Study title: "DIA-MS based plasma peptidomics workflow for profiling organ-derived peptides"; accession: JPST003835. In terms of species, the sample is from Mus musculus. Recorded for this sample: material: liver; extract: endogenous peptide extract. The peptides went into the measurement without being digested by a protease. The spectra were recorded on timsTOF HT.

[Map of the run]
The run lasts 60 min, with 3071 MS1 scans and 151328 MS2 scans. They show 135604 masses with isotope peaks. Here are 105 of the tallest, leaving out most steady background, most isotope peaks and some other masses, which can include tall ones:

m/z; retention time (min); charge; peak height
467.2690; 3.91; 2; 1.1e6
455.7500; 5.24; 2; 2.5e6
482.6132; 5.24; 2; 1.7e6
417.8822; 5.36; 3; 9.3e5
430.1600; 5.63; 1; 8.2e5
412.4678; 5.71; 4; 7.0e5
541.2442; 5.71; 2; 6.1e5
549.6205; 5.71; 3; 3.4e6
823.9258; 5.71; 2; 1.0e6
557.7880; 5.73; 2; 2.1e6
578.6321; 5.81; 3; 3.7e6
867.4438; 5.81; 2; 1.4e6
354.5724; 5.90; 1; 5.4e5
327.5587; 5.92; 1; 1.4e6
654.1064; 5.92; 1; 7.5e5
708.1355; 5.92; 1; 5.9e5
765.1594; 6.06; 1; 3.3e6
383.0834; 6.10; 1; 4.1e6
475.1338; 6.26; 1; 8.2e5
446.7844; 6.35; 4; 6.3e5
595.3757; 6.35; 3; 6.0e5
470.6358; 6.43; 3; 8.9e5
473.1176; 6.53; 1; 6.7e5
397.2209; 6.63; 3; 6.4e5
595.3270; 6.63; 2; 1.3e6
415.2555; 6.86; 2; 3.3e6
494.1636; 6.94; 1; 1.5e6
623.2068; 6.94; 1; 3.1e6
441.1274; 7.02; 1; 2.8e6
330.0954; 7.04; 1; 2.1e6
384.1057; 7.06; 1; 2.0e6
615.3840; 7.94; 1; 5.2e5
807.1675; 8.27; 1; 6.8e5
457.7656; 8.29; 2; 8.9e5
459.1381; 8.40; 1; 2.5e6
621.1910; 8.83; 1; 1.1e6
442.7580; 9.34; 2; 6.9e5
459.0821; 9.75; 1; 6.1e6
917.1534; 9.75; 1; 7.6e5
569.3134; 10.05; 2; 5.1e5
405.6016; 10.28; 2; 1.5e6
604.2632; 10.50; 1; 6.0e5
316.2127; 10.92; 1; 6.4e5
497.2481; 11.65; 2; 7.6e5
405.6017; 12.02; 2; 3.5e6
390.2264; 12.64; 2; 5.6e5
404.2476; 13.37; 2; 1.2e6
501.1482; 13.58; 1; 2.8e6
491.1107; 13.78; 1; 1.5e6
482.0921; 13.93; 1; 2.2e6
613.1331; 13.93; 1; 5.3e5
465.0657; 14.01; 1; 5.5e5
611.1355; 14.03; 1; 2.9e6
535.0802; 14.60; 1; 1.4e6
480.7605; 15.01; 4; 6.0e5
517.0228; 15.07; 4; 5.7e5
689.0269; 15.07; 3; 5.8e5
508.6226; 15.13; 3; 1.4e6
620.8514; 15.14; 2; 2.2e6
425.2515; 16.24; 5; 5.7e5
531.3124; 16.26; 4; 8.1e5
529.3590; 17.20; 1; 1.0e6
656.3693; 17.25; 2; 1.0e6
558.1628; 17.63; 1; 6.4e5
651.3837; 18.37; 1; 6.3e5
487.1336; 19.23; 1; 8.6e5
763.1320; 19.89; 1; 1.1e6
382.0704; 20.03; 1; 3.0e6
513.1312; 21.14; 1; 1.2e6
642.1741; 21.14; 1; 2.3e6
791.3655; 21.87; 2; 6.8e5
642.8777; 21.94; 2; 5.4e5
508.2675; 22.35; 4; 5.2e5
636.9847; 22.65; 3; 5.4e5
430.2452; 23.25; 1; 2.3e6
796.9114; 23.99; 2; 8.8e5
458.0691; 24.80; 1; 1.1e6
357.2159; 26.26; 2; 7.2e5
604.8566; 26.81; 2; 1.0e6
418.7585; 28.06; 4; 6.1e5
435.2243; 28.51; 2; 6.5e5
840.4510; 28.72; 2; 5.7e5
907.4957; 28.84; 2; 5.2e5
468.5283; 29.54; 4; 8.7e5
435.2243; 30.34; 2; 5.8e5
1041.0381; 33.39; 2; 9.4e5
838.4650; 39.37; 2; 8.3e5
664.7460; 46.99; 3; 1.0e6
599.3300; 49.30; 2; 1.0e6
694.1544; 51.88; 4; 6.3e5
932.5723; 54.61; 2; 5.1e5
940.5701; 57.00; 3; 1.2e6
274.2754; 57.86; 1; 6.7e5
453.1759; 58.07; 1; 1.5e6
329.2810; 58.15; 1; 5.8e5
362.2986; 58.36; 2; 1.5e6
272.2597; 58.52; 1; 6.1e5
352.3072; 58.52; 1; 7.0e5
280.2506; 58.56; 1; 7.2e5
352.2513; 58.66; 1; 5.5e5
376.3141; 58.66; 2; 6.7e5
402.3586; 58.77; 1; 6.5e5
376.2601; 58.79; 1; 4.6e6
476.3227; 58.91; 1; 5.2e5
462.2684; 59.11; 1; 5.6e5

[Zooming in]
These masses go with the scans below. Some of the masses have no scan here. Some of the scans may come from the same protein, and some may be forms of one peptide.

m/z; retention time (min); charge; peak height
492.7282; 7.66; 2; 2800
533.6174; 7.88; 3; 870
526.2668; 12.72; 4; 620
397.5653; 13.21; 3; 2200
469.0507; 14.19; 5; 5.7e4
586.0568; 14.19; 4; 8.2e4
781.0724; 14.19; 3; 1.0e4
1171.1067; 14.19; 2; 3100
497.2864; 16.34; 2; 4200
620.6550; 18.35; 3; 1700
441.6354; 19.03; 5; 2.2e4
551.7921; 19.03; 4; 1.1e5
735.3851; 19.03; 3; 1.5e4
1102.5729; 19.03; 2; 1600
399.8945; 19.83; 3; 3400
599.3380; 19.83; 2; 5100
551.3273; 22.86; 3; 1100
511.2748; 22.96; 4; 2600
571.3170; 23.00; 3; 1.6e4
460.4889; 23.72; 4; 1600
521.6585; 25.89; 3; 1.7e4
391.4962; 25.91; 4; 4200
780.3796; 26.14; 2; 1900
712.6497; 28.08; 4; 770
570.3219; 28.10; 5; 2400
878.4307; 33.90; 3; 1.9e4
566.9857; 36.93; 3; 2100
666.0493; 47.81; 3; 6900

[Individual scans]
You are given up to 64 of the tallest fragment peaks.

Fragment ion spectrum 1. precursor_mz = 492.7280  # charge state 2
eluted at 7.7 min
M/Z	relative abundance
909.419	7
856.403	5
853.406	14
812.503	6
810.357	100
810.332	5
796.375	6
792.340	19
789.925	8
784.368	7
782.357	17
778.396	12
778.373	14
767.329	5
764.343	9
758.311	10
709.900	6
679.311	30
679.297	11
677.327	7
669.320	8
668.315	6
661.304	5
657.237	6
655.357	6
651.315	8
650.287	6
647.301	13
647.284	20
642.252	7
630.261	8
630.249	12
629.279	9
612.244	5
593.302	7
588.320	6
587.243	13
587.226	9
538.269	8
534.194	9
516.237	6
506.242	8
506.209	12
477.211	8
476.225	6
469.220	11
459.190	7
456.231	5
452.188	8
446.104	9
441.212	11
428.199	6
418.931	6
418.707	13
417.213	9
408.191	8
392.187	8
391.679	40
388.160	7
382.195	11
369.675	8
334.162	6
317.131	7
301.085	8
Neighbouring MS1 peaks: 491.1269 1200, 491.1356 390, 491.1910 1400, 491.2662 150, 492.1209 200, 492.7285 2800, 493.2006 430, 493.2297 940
Leading candidate: MGQKDSYVG
Reliability: very high, 99%
Next best: none close
Ions assigned: 668.315: y(6); 796.375: y(7); 853.406: y(8); 317.131: b(3); 647.284: b(6); 810.357: b(7); 909.419: b(8); 778.373: y(7)-H2O; 428.199: b(4)-NH3; 629.279: b(6)-H2O; 630.261: b(6)-NH3; 792.340: b(7)-H2O; 782.357: a(7)

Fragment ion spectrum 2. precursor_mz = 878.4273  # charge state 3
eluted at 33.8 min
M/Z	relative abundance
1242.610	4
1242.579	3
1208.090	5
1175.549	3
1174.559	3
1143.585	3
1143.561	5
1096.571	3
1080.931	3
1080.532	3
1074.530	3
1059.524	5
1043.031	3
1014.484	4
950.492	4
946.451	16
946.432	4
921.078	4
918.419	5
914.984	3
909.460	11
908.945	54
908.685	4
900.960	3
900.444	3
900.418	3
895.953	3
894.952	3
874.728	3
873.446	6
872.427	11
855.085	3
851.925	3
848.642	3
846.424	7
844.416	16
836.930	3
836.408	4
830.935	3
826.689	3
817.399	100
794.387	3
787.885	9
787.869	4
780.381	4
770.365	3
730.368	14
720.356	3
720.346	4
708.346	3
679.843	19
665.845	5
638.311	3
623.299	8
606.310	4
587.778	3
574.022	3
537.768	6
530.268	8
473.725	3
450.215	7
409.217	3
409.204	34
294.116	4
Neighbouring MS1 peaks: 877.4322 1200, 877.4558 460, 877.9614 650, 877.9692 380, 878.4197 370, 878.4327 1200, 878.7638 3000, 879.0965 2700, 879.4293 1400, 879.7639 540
Leading candidate: AFEEEQALRGNLTDLEPNGVRSGM
Reliability: very high, 99%
Next best: none close
Ions assigned: 294.116: y(3); 450.215: y(4); 606.310: y(6); 720.346: y(7); 817.399: y(8); 409.204: y(8)²⁺; 946.432: y(9); 473.725: y(9)²⁺; 1059.524: y(10); 530.268: y(10)²⁺; 1174.559: y(11); 587.778: y(11)²⁺; 638.311: y(12)²⁺; 780.381: y(15)²⁺; 914.984: y(17)²⁺; 950.492: y(18)²⁺; 1143.561: y(21)²⁺; 1208.090: y(22)²⁺; 918.419: b(8); 1074.530: b(9); 537.768: b(9)²⁺; 623.299: b(11)²⁺; 679.843: b(12)²⁺; 730.368: b(13)²⁺; 787.869: b(14)²⁺; 844.416: b(15)²⁺; 908.945: b(16)²⁺; 1014.484: b(18)²⁺; 1242.610: b(23)²⁺; 900.418: b(8)-H2O; 872.427: parent-H2O³⁺

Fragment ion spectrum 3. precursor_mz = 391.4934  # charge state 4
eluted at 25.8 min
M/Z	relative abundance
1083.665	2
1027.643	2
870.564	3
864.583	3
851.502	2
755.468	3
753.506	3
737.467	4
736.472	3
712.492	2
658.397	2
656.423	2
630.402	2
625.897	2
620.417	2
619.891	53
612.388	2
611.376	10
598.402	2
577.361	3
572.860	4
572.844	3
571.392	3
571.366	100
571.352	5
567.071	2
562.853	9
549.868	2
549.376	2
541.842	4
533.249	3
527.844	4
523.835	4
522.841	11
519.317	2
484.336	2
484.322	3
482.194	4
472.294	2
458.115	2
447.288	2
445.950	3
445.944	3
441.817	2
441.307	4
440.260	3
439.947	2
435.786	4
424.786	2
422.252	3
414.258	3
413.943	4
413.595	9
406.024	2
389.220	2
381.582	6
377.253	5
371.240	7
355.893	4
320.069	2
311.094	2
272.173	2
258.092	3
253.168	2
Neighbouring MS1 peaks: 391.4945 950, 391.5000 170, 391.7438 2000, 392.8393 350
Leading candidate: NLPPPYKLRLVPR
Reliability: very high, 99%
Next best: none close
Ions assigned: 272.173: y(2); 371.240: y(3); 484.322: y(4); 753.506: y(6); 377.253: y(6)²⁺; 441.307: y(7)²⁺; 522.841: y(8)²⁺; 571.366: y(9)²⁺; 619.891: y(10)²⁺; 413.595: y(10)³⁺; 445.944: y(11)³⁺; 736.472: y(6)-NH3; 864.583: y(7)-NH3; 1027.643: y(8)-NH3; 562.853: y(9)-NH3²⁺; 611.376: y(10)-NH3²⁺; 389.220: int. PYK

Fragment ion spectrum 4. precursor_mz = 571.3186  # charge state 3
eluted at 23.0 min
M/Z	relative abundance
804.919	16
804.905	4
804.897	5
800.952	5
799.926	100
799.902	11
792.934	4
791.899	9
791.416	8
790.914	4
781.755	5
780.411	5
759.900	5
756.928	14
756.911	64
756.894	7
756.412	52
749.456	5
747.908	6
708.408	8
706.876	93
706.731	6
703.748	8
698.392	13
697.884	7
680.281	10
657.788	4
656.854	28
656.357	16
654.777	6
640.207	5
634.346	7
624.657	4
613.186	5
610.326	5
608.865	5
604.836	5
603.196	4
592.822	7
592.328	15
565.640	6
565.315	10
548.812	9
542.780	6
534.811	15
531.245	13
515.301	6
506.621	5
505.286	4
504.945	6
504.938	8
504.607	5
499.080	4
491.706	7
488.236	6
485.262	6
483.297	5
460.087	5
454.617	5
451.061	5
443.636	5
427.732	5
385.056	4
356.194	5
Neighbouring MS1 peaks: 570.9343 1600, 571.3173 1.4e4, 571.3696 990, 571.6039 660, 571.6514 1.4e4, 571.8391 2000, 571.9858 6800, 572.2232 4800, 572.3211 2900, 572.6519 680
Leading candidate: LSVTQDPARKKPWW
Reliability: very high, 99%
Next best: none close
Ions assigned: 488.236: y(3); 534.811: y(8)²⁺; 592.328: y(9)²⁺; 656.357: y(10)²⁺; 706.876: y(11)²⁺; 756.412: y(12)²⁺; 504.607: y(12)³⁺; 799.926: y(13)²⁺; 548.812: b(10)²⁺; 697.884: y(11)-H2O²⁺; 747.908: y(12)-NH3²⁺; 790.914: y(13)-H2O²⁺; 791.416: y(13)-NH3²⁺; 565.315: parent-H2O³⁺; 565.640: parent-NH3³⁺; 504.938: y(12)³⁺ isotope; 504.945: y(12)³⁺ isotope; 756.911: y(12)²⁺ isotope

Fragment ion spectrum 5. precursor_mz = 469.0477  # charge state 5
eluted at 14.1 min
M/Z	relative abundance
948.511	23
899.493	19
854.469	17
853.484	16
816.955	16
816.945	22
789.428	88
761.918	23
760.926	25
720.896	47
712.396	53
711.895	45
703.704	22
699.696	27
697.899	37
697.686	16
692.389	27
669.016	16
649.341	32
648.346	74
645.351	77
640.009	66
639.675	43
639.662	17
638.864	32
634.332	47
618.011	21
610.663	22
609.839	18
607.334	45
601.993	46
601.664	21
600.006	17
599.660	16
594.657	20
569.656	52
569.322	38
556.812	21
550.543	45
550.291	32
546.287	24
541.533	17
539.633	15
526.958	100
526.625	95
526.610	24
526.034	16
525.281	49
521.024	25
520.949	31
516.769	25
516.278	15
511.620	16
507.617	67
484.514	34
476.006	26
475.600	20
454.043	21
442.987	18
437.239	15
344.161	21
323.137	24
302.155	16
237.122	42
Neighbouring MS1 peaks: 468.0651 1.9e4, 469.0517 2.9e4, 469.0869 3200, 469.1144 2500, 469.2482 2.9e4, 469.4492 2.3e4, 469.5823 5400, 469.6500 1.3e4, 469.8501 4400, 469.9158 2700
Leading candidate: (ac)-TTYNNKGPKPERGRFLHFH
Reliability: high, 90%
Next best: none close
Ions assigned: 648.346: y(10)²⁺; 712.396: y(11)²⁺; 760.926: y(12)²⁺; 507.617: y(12)³⁺; 789.428: y(13)²⁺; 526.625: y(13)³⁺; 853.484: y(14)²⁺; 569.322: y(14)³⁺; 607.334: y(15)³⁺; 645.351: y(16)³⁺; 699.696: y(17)³⁺; 526.958: y(13)³⁺ isotope; 569.656: y(14)³⁺ isotope

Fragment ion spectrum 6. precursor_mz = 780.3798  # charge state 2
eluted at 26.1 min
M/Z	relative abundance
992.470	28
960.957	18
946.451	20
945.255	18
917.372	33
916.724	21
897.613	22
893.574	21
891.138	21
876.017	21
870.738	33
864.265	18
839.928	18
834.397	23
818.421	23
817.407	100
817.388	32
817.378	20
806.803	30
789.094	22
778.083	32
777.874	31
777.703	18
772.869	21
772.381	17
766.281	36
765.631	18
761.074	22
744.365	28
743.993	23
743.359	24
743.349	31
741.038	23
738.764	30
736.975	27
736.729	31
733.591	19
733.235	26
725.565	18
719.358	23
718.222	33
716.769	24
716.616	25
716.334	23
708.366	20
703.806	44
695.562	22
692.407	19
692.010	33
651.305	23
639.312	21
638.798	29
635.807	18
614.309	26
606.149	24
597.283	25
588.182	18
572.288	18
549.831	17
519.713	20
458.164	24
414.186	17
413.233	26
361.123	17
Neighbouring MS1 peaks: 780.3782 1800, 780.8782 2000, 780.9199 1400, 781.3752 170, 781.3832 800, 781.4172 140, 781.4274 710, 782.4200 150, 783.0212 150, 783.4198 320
Leading candidate: GNLTDLEPNGVRSGM
Reliability: low, 60%
Next best: none close
Ions assigned: 817.407: y(8); 946.451: y(9); 614.309: b(6); 743.359: b(7); 743.349: y(14)-NH3²⁺; 597.283: b(6)-NH3

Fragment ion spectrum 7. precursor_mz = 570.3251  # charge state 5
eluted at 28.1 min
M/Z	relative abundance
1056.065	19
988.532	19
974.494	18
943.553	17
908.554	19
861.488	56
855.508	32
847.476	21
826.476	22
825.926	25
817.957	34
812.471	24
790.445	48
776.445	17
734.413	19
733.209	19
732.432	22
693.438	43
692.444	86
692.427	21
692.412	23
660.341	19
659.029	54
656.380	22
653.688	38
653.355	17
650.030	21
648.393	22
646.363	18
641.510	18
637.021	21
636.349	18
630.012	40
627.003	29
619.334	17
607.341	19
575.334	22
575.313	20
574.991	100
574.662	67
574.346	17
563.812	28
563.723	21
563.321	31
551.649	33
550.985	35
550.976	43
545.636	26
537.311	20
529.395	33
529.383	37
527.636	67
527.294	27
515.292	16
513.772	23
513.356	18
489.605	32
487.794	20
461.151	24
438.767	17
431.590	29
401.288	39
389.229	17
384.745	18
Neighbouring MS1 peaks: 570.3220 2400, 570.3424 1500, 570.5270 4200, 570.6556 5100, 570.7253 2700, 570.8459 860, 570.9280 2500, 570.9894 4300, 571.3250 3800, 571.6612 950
Leading candidate: AIRHLRERGTEFLAAPSSYYKLLR
Reliability: high, 90%
Next best: none close
Ions assigned: 401.288: y(3); 529.383: y(4); 692.444: y(5); 855.508: y(6); 515.292: y(8)²⁺; 563.812: y(9)²⁺; 438.767: b(7)²⁺; 489.605: b(12)³⁺; 790.445: b(13)²⁺; 527.294: b(13)³⁺; 550.976: b(14)³⁺; 861.488: b(15)²⁺; 574.662: b(15)³⁺; 574.346: b(5)-NH3; 988.532: b(18)-NH3²⁺; 574.991: b(15)³⁺ isotope

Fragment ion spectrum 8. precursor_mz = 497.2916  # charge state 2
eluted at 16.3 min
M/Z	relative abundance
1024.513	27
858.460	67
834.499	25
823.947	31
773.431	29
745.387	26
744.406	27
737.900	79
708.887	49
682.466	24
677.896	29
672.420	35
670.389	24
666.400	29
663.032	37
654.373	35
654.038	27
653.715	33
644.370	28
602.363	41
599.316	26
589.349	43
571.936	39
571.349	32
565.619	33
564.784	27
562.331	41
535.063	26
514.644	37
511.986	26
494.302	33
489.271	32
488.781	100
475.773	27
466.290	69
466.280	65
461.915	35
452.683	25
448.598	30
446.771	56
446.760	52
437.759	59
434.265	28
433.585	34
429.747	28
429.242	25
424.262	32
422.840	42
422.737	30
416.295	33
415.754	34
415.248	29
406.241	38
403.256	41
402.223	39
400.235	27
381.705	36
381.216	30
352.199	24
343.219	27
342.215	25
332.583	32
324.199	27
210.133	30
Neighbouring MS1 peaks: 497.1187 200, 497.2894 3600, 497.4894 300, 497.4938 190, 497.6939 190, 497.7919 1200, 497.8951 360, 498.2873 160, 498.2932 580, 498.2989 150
Leading candidate: unknown

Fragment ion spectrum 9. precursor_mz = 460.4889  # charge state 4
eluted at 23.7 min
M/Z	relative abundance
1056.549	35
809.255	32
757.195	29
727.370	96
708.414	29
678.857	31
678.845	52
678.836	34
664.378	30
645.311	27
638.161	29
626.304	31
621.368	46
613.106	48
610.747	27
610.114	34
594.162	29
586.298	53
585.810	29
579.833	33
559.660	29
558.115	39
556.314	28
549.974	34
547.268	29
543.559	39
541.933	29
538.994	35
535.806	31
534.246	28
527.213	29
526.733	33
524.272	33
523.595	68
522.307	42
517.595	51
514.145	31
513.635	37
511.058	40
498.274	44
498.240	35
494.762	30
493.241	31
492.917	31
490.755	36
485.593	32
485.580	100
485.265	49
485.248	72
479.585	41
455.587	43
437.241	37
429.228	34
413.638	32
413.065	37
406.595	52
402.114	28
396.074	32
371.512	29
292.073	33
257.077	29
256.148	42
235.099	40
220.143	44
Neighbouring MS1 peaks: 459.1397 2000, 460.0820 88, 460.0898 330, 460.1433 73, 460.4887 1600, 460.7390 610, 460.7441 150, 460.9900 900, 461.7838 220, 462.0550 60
Leading candidate: SALNPWNKEMGDHLVK
Reliability: moderate, 75%
Next best: GDGPRSVHRGHPEPLDL, very low, 5%
Ions assigned (top candidate): 1056.549: y(9); 585.810: y(10)²⁺; 678.836: y(11)²⁺; 727.370: y(12)²⁺; 485.248: y(12)³⁺; 485.580: y(12)³⁺ isotope

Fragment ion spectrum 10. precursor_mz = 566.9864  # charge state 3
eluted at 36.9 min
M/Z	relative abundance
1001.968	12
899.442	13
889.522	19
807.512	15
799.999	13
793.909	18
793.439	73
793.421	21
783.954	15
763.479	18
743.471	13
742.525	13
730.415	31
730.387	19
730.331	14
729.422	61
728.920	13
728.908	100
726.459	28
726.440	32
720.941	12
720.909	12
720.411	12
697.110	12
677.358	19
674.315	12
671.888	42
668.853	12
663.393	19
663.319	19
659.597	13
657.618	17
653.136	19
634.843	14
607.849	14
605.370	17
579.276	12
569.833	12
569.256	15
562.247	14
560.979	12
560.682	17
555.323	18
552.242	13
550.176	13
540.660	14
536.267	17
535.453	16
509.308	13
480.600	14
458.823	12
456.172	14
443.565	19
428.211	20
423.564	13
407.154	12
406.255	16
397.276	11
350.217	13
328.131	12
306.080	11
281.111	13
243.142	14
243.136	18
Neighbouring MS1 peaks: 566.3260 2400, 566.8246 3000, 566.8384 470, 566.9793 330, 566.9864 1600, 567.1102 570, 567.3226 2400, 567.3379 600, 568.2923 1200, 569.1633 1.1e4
Leading candidate: LENPDIKYPLRLID
Reliability: very high, 99%
Next best: none close
Ions assigned: 726.459: y(6); 889.522: y(7); 509.308: y(8)²⁺; 671.888: y(11)²⁺; 728.908: y(12)²⁺; 793.439: y(13)²⁺; 243.136: b(2); 569.256: b(5); 720.411: y(12)-NH3²⁺; 793.421: b(7)-NH3; 560.979: parent-H2O³⁺; 456.172: int. ENPD; 720.909: y(12)-NH3²⁺ isotope

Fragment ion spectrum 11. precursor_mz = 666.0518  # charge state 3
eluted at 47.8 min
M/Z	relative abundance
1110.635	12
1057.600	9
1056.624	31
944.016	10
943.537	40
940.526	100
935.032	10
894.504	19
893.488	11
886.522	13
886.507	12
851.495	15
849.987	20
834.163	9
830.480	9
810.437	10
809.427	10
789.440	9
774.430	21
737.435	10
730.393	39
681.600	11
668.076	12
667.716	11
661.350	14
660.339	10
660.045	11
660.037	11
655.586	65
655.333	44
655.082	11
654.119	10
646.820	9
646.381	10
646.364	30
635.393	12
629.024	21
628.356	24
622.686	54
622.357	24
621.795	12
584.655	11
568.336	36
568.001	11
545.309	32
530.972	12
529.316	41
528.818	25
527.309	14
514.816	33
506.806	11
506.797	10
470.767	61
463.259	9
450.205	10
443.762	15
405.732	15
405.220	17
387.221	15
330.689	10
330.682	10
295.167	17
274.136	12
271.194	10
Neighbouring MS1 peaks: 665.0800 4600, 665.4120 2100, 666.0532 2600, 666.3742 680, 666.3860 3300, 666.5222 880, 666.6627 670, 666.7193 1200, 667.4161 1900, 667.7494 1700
Leading candidate: LPSPQHILGLPIGQHIYL
Reliability: very high, 99%
Next best: none close
Ions assigned: 295.167: y(2); 545.309: y(4); 730.393: y(6); 940.526: y(8); 470.767: y(8)²⁺; 527.309: y(9)²⁺; 1110.635: y(10); 737.435: y(13)²⁺; 849.987: y(15)²⁺; 628.356: y(17)³⁺; 330.682: b(6)²⁺; 387.221: b(7)²⁺; 886.522: b(8); 443.762: b(8)²⁺; 943.537: b(9); 1056.624: b(10); 528.818: b(10)²⁺; 851.495: b(16)²⁺; 568.336: b(11)-H2O²⁺; 660.045: parent-H2O³⁺; 646.364: int. PQHILG

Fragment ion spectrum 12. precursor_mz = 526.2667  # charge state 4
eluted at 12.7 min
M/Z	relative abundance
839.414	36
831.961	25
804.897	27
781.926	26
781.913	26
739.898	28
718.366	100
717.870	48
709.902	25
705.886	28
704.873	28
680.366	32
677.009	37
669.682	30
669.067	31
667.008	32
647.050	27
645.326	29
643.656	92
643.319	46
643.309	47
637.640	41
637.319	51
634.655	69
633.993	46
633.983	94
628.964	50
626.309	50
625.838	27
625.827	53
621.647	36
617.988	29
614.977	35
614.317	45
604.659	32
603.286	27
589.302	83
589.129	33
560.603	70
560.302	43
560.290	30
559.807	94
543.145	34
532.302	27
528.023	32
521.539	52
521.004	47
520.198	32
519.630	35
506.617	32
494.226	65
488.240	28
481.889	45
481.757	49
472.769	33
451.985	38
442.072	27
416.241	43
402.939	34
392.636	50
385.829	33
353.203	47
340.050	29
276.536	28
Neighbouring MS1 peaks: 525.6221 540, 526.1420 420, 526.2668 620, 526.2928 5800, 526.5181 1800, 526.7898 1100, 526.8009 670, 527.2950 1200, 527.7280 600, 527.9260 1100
Leading candidate: RPRHQGVMVGMGQKDSYVG
Reliability: high, 90%
Next best: none close
Ions assigned: 416.241: b(7)²⁺; 481.757: b(8)²⁺; 559.807: b(10)²⁺; 717.870: b(13)²⁺; 781.913: b(14)²⁺; 839.414: b(15)²⁺; 643.319: b(17)³⁺; 645.326: b(12)-NH3²⁺; 643.656: b(17)³⁺ isotope

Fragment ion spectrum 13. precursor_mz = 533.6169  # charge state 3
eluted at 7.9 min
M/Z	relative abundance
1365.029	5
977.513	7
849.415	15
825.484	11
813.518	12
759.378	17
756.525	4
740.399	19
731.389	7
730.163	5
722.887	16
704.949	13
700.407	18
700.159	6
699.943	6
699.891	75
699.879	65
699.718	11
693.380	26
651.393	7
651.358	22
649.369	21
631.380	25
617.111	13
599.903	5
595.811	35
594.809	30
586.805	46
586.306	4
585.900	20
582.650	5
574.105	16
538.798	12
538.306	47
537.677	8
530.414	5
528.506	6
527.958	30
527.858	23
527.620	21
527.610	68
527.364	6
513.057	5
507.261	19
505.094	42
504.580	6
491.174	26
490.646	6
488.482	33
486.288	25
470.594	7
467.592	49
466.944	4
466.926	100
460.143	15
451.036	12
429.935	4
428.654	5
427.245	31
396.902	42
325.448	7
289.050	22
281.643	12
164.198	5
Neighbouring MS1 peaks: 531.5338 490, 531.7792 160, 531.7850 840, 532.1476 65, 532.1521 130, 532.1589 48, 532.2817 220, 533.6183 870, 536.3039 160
Leading candidate: EAPLNPKANREKMT
Reliability: high, 90%
Next best: none close
Ions assigned: 849.415: y(7); 977.513: y(8); 594.809: y(10)²⁺; 651.358: y(11)²⁺; 699.879: y(12)²⁺; 740.399: b(13)²⁺; 586.306: y(10)-NH3²⁺; 507.261: b(5)-H2O; 731.389: b(13)-H2O²⁺; 527.610: parent-H2O³⁺

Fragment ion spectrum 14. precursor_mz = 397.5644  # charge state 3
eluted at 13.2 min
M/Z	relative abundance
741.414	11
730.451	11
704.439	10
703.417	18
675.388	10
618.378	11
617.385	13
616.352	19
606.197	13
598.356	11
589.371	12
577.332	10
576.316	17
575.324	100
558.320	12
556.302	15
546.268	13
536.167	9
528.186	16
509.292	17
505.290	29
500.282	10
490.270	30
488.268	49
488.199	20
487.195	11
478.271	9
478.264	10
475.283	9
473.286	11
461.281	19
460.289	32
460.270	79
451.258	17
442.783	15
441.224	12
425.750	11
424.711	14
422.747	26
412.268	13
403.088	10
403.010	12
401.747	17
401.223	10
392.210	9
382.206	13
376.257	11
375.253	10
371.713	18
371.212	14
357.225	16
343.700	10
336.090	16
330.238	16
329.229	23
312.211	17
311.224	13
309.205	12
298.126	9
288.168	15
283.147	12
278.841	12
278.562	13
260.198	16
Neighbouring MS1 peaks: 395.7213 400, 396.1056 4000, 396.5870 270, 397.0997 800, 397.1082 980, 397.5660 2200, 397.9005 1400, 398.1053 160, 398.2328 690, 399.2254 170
Leading candidate: RSIMKPMSLK
Reliability: very high, 99%
Next best: none close
Ions assigned: 260.198: y(2); 478.271: y(4); 575.324: y(5); 288.168: y(5)²⁺; 703.417: y(6); 357.225: b(3); 488.268: b(4); 616.352: b(5); 343.700: y(6)-NH3²⁺; 598.356: b(5)-H2O; 329.229: a(3); 460.270: a(4)

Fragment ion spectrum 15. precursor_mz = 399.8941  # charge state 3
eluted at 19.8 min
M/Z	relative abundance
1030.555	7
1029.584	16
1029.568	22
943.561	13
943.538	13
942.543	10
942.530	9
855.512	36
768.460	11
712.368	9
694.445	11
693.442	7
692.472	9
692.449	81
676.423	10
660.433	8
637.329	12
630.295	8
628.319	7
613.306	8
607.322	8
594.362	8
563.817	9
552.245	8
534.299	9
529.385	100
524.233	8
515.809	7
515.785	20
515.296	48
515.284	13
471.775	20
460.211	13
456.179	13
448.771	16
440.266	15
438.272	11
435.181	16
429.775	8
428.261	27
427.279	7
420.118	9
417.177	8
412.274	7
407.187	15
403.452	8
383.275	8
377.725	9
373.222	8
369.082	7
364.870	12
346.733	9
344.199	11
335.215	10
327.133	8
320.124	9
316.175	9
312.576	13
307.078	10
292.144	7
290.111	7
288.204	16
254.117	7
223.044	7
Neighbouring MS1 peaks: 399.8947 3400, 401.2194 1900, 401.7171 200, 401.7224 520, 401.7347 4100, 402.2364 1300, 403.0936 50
Relative to scan 7, this peptide measures about 1649.93 Da lighter. The peaks in common include scan 7's y(4), y(5), y(6), y(8)²⁺ and y(9)²⁺.
Leading candidate: APSSYYKLLR
Reliability: very high, 99%
Next best: none close
Ions assigned: 288.204: y(2); 529.385: y(4); 692.449: y(5); 346.733: y(5)²⁺; 855.512: y(6); 428.261: y(6)²⁺; 942.543: y(7); 471.775: y(7)²⁺; 1029.568: y(8); 515.296: y(8)²⁺; 563.817: y(9)²⁺; 327.133: int. YY

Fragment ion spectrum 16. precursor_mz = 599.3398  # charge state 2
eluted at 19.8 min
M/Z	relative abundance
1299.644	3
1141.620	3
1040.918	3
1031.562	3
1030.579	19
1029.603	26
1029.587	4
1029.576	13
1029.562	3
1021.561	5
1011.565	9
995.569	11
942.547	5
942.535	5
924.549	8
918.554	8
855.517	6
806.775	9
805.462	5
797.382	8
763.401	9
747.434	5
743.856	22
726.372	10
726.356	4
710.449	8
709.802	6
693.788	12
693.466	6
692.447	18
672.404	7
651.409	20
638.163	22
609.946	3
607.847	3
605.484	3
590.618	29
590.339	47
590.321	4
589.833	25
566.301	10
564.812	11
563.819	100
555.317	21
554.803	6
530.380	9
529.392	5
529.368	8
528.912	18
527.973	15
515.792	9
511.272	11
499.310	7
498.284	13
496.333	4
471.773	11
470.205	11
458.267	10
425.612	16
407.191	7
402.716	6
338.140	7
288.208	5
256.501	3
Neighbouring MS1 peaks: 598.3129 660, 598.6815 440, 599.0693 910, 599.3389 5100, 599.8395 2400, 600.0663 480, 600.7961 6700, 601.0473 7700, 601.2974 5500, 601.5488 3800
The same neutral mass as scan 15, at another charge and at about the same time. Shared peaks include that scan's y(2), y(4), y(5), y(6), y(7), y(7)²⁺, y(8) and y(9)²⁺.
Leading candidate: APSSYYKLLR
Reliability: very high, 99%
Next best: none close
Ions assigned: 288.208: y(2); 529.392: y(4); 692.447: y(5); 855.517: y(6); 942.535: y(7); 471.773: y(7)²⁺; 1029.576: y(8); 563.819: y(9)²⁺; 797.382: b(7); 1011.565: y(8)-H2O; 554.803: y(9)-H2O²⁺; 590.321: parent-H2O²⁺

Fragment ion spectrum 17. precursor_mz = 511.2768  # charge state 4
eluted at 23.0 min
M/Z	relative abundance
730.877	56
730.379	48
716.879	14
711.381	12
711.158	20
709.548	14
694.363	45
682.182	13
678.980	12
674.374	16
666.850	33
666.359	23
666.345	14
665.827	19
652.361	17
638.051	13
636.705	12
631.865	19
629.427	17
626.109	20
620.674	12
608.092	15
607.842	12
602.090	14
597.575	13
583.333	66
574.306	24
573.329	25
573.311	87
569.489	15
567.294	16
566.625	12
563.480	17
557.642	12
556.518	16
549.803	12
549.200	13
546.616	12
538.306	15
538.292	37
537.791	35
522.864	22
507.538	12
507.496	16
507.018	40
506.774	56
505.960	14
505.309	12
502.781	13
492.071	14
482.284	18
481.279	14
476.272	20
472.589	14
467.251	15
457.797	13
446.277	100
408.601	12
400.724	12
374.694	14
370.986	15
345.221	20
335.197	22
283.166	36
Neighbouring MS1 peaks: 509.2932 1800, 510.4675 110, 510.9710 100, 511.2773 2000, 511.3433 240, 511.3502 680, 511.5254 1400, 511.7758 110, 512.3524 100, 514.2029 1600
Leading candidate: ARARVDEYLAWQHTGLR
Reliability: high, 90%
Next best: none close
Ions assigned: 345.221: y(3); 446.277: y(4); 583.333: y(5); 711.381: y(6); 335.197: b(6)²⁺; 537.791: b(9)²⁺; 573.311: b(10)²⁺; 666.345: b(11)²⁺; 730.379: b(12)²⁺; 566.625: b(14)³⁺; 283.166: y(5)-H2O²⁺; 694.363: y(6)-NH3; 652.361: b(6)-NH3; 506.774: parent-H2O⁴⁺; 507.018: parent-NH3⁴⁺; 538.292: b(9)²⁺ isotope; 730.877: b(12)²⁺ isotope

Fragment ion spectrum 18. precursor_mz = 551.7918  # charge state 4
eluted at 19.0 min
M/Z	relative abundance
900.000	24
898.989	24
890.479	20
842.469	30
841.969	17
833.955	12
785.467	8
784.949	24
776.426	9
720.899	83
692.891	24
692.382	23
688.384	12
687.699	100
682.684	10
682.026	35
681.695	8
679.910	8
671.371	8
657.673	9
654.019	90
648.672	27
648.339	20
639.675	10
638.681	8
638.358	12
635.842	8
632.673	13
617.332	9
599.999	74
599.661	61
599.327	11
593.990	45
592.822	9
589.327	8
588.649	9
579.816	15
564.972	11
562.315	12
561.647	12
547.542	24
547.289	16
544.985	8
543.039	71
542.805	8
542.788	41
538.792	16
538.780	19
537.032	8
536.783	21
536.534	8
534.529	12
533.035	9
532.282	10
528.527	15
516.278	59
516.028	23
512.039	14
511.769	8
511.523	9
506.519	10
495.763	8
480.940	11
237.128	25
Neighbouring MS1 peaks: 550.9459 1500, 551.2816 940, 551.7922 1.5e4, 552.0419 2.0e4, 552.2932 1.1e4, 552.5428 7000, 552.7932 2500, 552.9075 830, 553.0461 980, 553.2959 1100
Against scan 5, this peptide measures about 137.06 Da lighter. Shifted by that mass, divided by the ion's charge: scan 5's y(10)²⁺ to 579.816 (y(9)²⁺ here), y(12)²⁺ to 692.382 (y(11)²⁺ here), y(13)²⁺ to 720.899 (y(12)²⁺ here), y(13)³⁺ to 480.940 (y(12)³⁺ here), y(14)²⁺ to 784.949 (y(13)²⁺ here).
Leading candidate: (ac)-TTYNNKGPKPERGRFLHF
Reliability: very high, 99%
Next best: none close
Ions assigned: 776.426: y(6); 579.816: y(9)²⁺; 692.382: y(11)²⁺; 720.899: y(12)²⁺; 480.940: y(12)³⁺; 784.949: y(13)²⁺; 841.969: y(14)²⁺; 561.647: y(14)³⁺; 898.989: y(15)²⁺; 599.661: y(15)³⁺; 654.019: y(16)³⁺; 687.699: y(17)³⁺; 516.028: y(17)⁴⁺; 890.479: y(15)-NH3²⁺; 547.289: parent-H2O⁴⁺; 547.542: parent-NH3⁴⁺; 599.999: y(15)³⁺ isotope; 842.469: y(14)²⁺ isotope

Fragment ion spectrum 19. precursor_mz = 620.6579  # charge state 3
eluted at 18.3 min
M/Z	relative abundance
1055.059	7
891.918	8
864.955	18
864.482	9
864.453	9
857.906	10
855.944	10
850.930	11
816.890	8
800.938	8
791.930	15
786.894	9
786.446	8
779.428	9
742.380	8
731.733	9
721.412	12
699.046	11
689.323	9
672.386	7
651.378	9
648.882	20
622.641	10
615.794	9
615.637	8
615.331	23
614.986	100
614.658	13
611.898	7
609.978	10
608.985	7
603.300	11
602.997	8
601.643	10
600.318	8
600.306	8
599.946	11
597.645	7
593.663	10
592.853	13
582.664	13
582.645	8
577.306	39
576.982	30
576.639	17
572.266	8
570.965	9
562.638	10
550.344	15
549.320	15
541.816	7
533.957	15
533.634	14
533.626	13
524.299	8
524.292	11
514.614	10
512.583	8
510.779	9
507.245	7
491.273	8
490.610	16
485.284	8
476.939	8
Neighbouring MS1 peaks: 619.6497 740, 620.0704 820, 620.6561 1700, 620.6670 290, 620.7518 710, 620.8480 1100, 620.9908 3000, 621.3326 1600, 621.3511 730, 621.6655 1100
Leading candidate: (ac)-MERRVRVKSWVEEN
Reliability: very low, 35%
Next best: none close
Ions assigned: 779.428: y(12)²⁺; 549.320: b(8)²⁺; 864.453: b(13)²⁺; 855.944: b(13)-NH3²⁺; 614.658: parent-H2O³⁺; 614.986: parent-NH3³⁺; 864.955: b(13)²⁺ isotope

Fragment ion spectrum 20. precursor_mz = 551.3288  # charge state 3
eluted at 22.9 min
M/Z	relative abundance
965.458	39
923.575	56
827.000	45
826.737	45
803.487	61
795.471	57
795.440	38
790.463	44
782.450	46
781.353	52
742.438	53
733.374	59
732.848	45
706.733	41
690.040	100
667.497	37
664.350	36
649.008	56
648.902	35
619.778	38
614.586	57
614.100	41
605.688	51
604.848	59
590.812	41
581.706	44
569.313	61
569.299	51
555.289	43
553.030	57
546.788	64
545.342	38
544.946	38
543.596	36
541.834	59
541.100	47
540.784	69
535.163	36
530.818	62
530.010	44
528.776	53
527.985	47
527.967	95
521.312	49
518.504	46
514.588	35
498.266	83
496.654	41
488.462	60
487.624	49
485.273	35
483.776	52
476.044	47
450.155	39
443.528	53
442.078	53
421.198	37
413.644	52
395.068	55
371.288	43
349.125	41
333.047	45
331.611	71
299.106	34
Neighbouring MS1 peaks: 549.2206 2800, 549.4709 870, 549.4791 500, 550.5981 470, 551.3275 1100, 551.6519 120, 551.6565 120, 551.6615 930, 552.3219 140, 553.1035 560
Leading candidate: APSTMKIKIIAPPER
Reliability: high, 90%
Next best: none close
Ions assigned: 498.266: y(4); 569.299: y(5); 795.471: y(7); 923.575: y(8); 742.438: y(13)²⁺; 782.450: y(14)-NH3²⁺

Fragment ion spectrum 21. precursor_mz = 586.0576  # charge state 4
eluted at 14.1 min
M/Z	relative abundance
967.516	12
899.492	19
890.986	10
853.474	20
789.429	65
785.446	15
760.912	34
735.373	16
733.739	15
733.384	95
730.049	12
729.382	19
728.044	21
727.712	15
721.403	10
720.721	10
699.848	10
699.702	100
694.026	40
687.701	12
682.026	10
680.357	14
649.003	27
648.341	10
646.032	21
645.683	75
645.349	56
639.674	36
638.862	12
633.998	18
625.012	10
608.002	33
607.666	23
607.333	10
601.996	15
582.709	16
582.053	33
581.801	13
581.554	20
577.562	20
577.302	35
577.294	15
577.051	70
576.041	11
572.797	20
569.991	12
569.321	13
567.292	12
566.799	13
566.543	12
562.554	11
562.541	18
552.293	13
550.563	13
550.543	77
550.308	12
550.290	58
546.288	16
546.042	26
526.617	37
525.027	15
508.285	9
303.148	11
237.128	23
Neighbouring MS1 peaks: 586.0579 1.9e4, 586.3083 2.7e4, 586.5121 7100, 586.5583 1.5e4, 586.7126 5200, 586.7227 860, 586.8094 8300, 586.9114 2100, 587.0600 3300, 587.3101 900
Same neutral mass as scan 5, in a different charge state and at about the same time. Recurring here: scan 5's y(12)²⁺, y(13)²⁺, y(13)³⁺, y(14)²⁺, y(14)³⁺, y(15)³⁺, y(16)³⁺ and y(17)³⁺.
Leading candidate: (ac)-TTYNNKGPKPERGRFLHFH
Reliability: very high, 99%
Next best: none close
Ions assigned: 303.148: y(2); 648.341: y(10)²⁺; 760.912: y(12)²⁺; 789.429: y(13)²⁺; 526.617: y(13)³⁺; 853.474: y(14)²⁺; 569.321: y(14)³⁺; 607.333: y(15)³⁺; 967.516: y(16)²⁺; 645.349: y(16)³⁺; 699.702: y(17)³⁺; 525.027: y(17)⁴⁺; 733.384: y(18)³⁺; 550.290: y(18)⁴⁺; 680.357: b(17)³⁺; 729.382: b(18)³⁺; 581.554: parent-H2O⁴⁺; 581.801: parent-NH3⁴⁺; 550.543: y(18)⁴⁺ isotope; 582.053: parent-NH3⁴⁺ isotope; 645.683: y(16)³⁺ isotope

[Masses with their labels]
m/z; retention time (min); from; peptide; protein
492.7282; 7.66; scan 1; MGQKDSYVG; Actg1 (or a close relative)
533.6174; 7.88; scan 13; EAPLNPKANREKMT; Actg1 (or a close relative)
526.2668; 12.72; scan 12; RPRHQGVMVGMGQKDSYVG; Actg1 (or a close relative)
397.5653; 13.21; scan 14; RSIMKPMSLK; Haao
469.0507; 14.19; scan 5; (ac)-TTYNNKGPKPERGRFLHFH; Hpd
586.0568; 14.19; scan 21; (ac)-TTYNNKGPKPERGRFLHFH; Hpd
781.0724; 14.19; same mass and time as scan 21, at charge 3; (ac)-TTYNNKGPKPERGRFLHFH; Hpd
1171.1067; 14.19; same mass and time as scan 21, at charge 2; (ac)-TTYNNKGPKPERGRFLHFH; Hpd
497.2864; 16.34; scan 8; unassigned; -
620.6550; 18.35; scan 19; (ac)-MERRVRVKSWVEEN (only a guess); Haao, if the peptide is right
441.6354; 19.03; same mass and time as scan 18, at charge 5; (ac)-TTYNNKGPKPERGRFLHF; Hpd
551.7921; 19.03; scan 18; (ac)-TTYNNKGPKPERGRFLHF; Hpd
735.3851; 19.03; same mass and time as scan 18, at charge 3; (ac)-TTYNNKGPKPERGRFLHF; Hpd
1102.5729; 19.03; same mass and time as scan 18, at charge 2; (ac)-TTYNNKGPKPERGRFLHF; Hpd
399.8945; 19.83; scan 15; APSSYYKLLR; Hpd
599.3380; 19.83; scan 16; APSSYYKLLR; Hpd
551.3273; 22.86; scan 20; APSTMKIKIIAPPER; Actg1 (or a close relative)
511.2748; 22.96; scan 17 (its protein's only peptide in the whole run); ARARVDEYLAWQHTGLR; Gstt1 (rests on one peptide)
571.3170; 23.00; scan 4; LSVTQDPARKKPWW; Haao
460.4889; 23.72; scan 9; SALNPWNKEMGDHLVK (uncertain); Hpd, if the peptide is right
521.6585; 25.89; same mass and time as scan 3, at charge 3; NLPPPYKLRLVPR; Cyp2c23
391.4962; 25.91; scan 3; NLPPPYKLRLVPR; Cyp2c23
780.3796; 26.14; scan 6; GNLTDLEPNGVRSGM (uncertain); Hpd, if the peptide is right
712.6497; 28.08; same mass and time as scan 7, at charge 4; AIRHLRERGTEFLAAPSSYYKLLR; Hpd
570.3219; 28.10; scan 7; AIRHLRERGTEFLAAPSSYYKLLR; Hpd
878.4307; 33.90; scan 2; AFEEEQALRGNLTDLEPNGVRSGM; Hpd
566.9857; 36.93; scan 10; LENPDIKYPLRLID; Cyb5r3
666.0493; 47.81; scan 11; LPSPQHILGLPIGQHIYL; Cyb5r3

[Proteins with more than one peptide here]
- Scans 1, 12, 13 and 20: 4 peptides of Actin, cytoplasmic 2 (Actg1, P63260). These scans cover residues 37-55, 107-120 and 321-335 of its 375 residues. Each could also come from a close relative.
- Scans 2, 5, 7, 15, 16, 18 and 21: 5 peptides of 4-hydroxyphenylpyruvate dioxygenase (Hpd, P49429). These scans cover residues 2-20, 277-300 and 370-393 of its 393 residues. Scans 6 and 9 may belong here too.
- Scans 4 and 14: 2 peptides of 3-hydroxyanthranilate 3,4-dioxygenase (Haao, Q78JT3). These scans cover residues 175-184 and 273-286 of its 286 residues. Scan 19 may belong here too.
- Scans 10 and 11: 2 peptides of NADH-cytochrome b5 reductase 3 (Cyb5r3, Q9DCN2). These scans cover residues 36-49 and 64-81 of its 301 residues.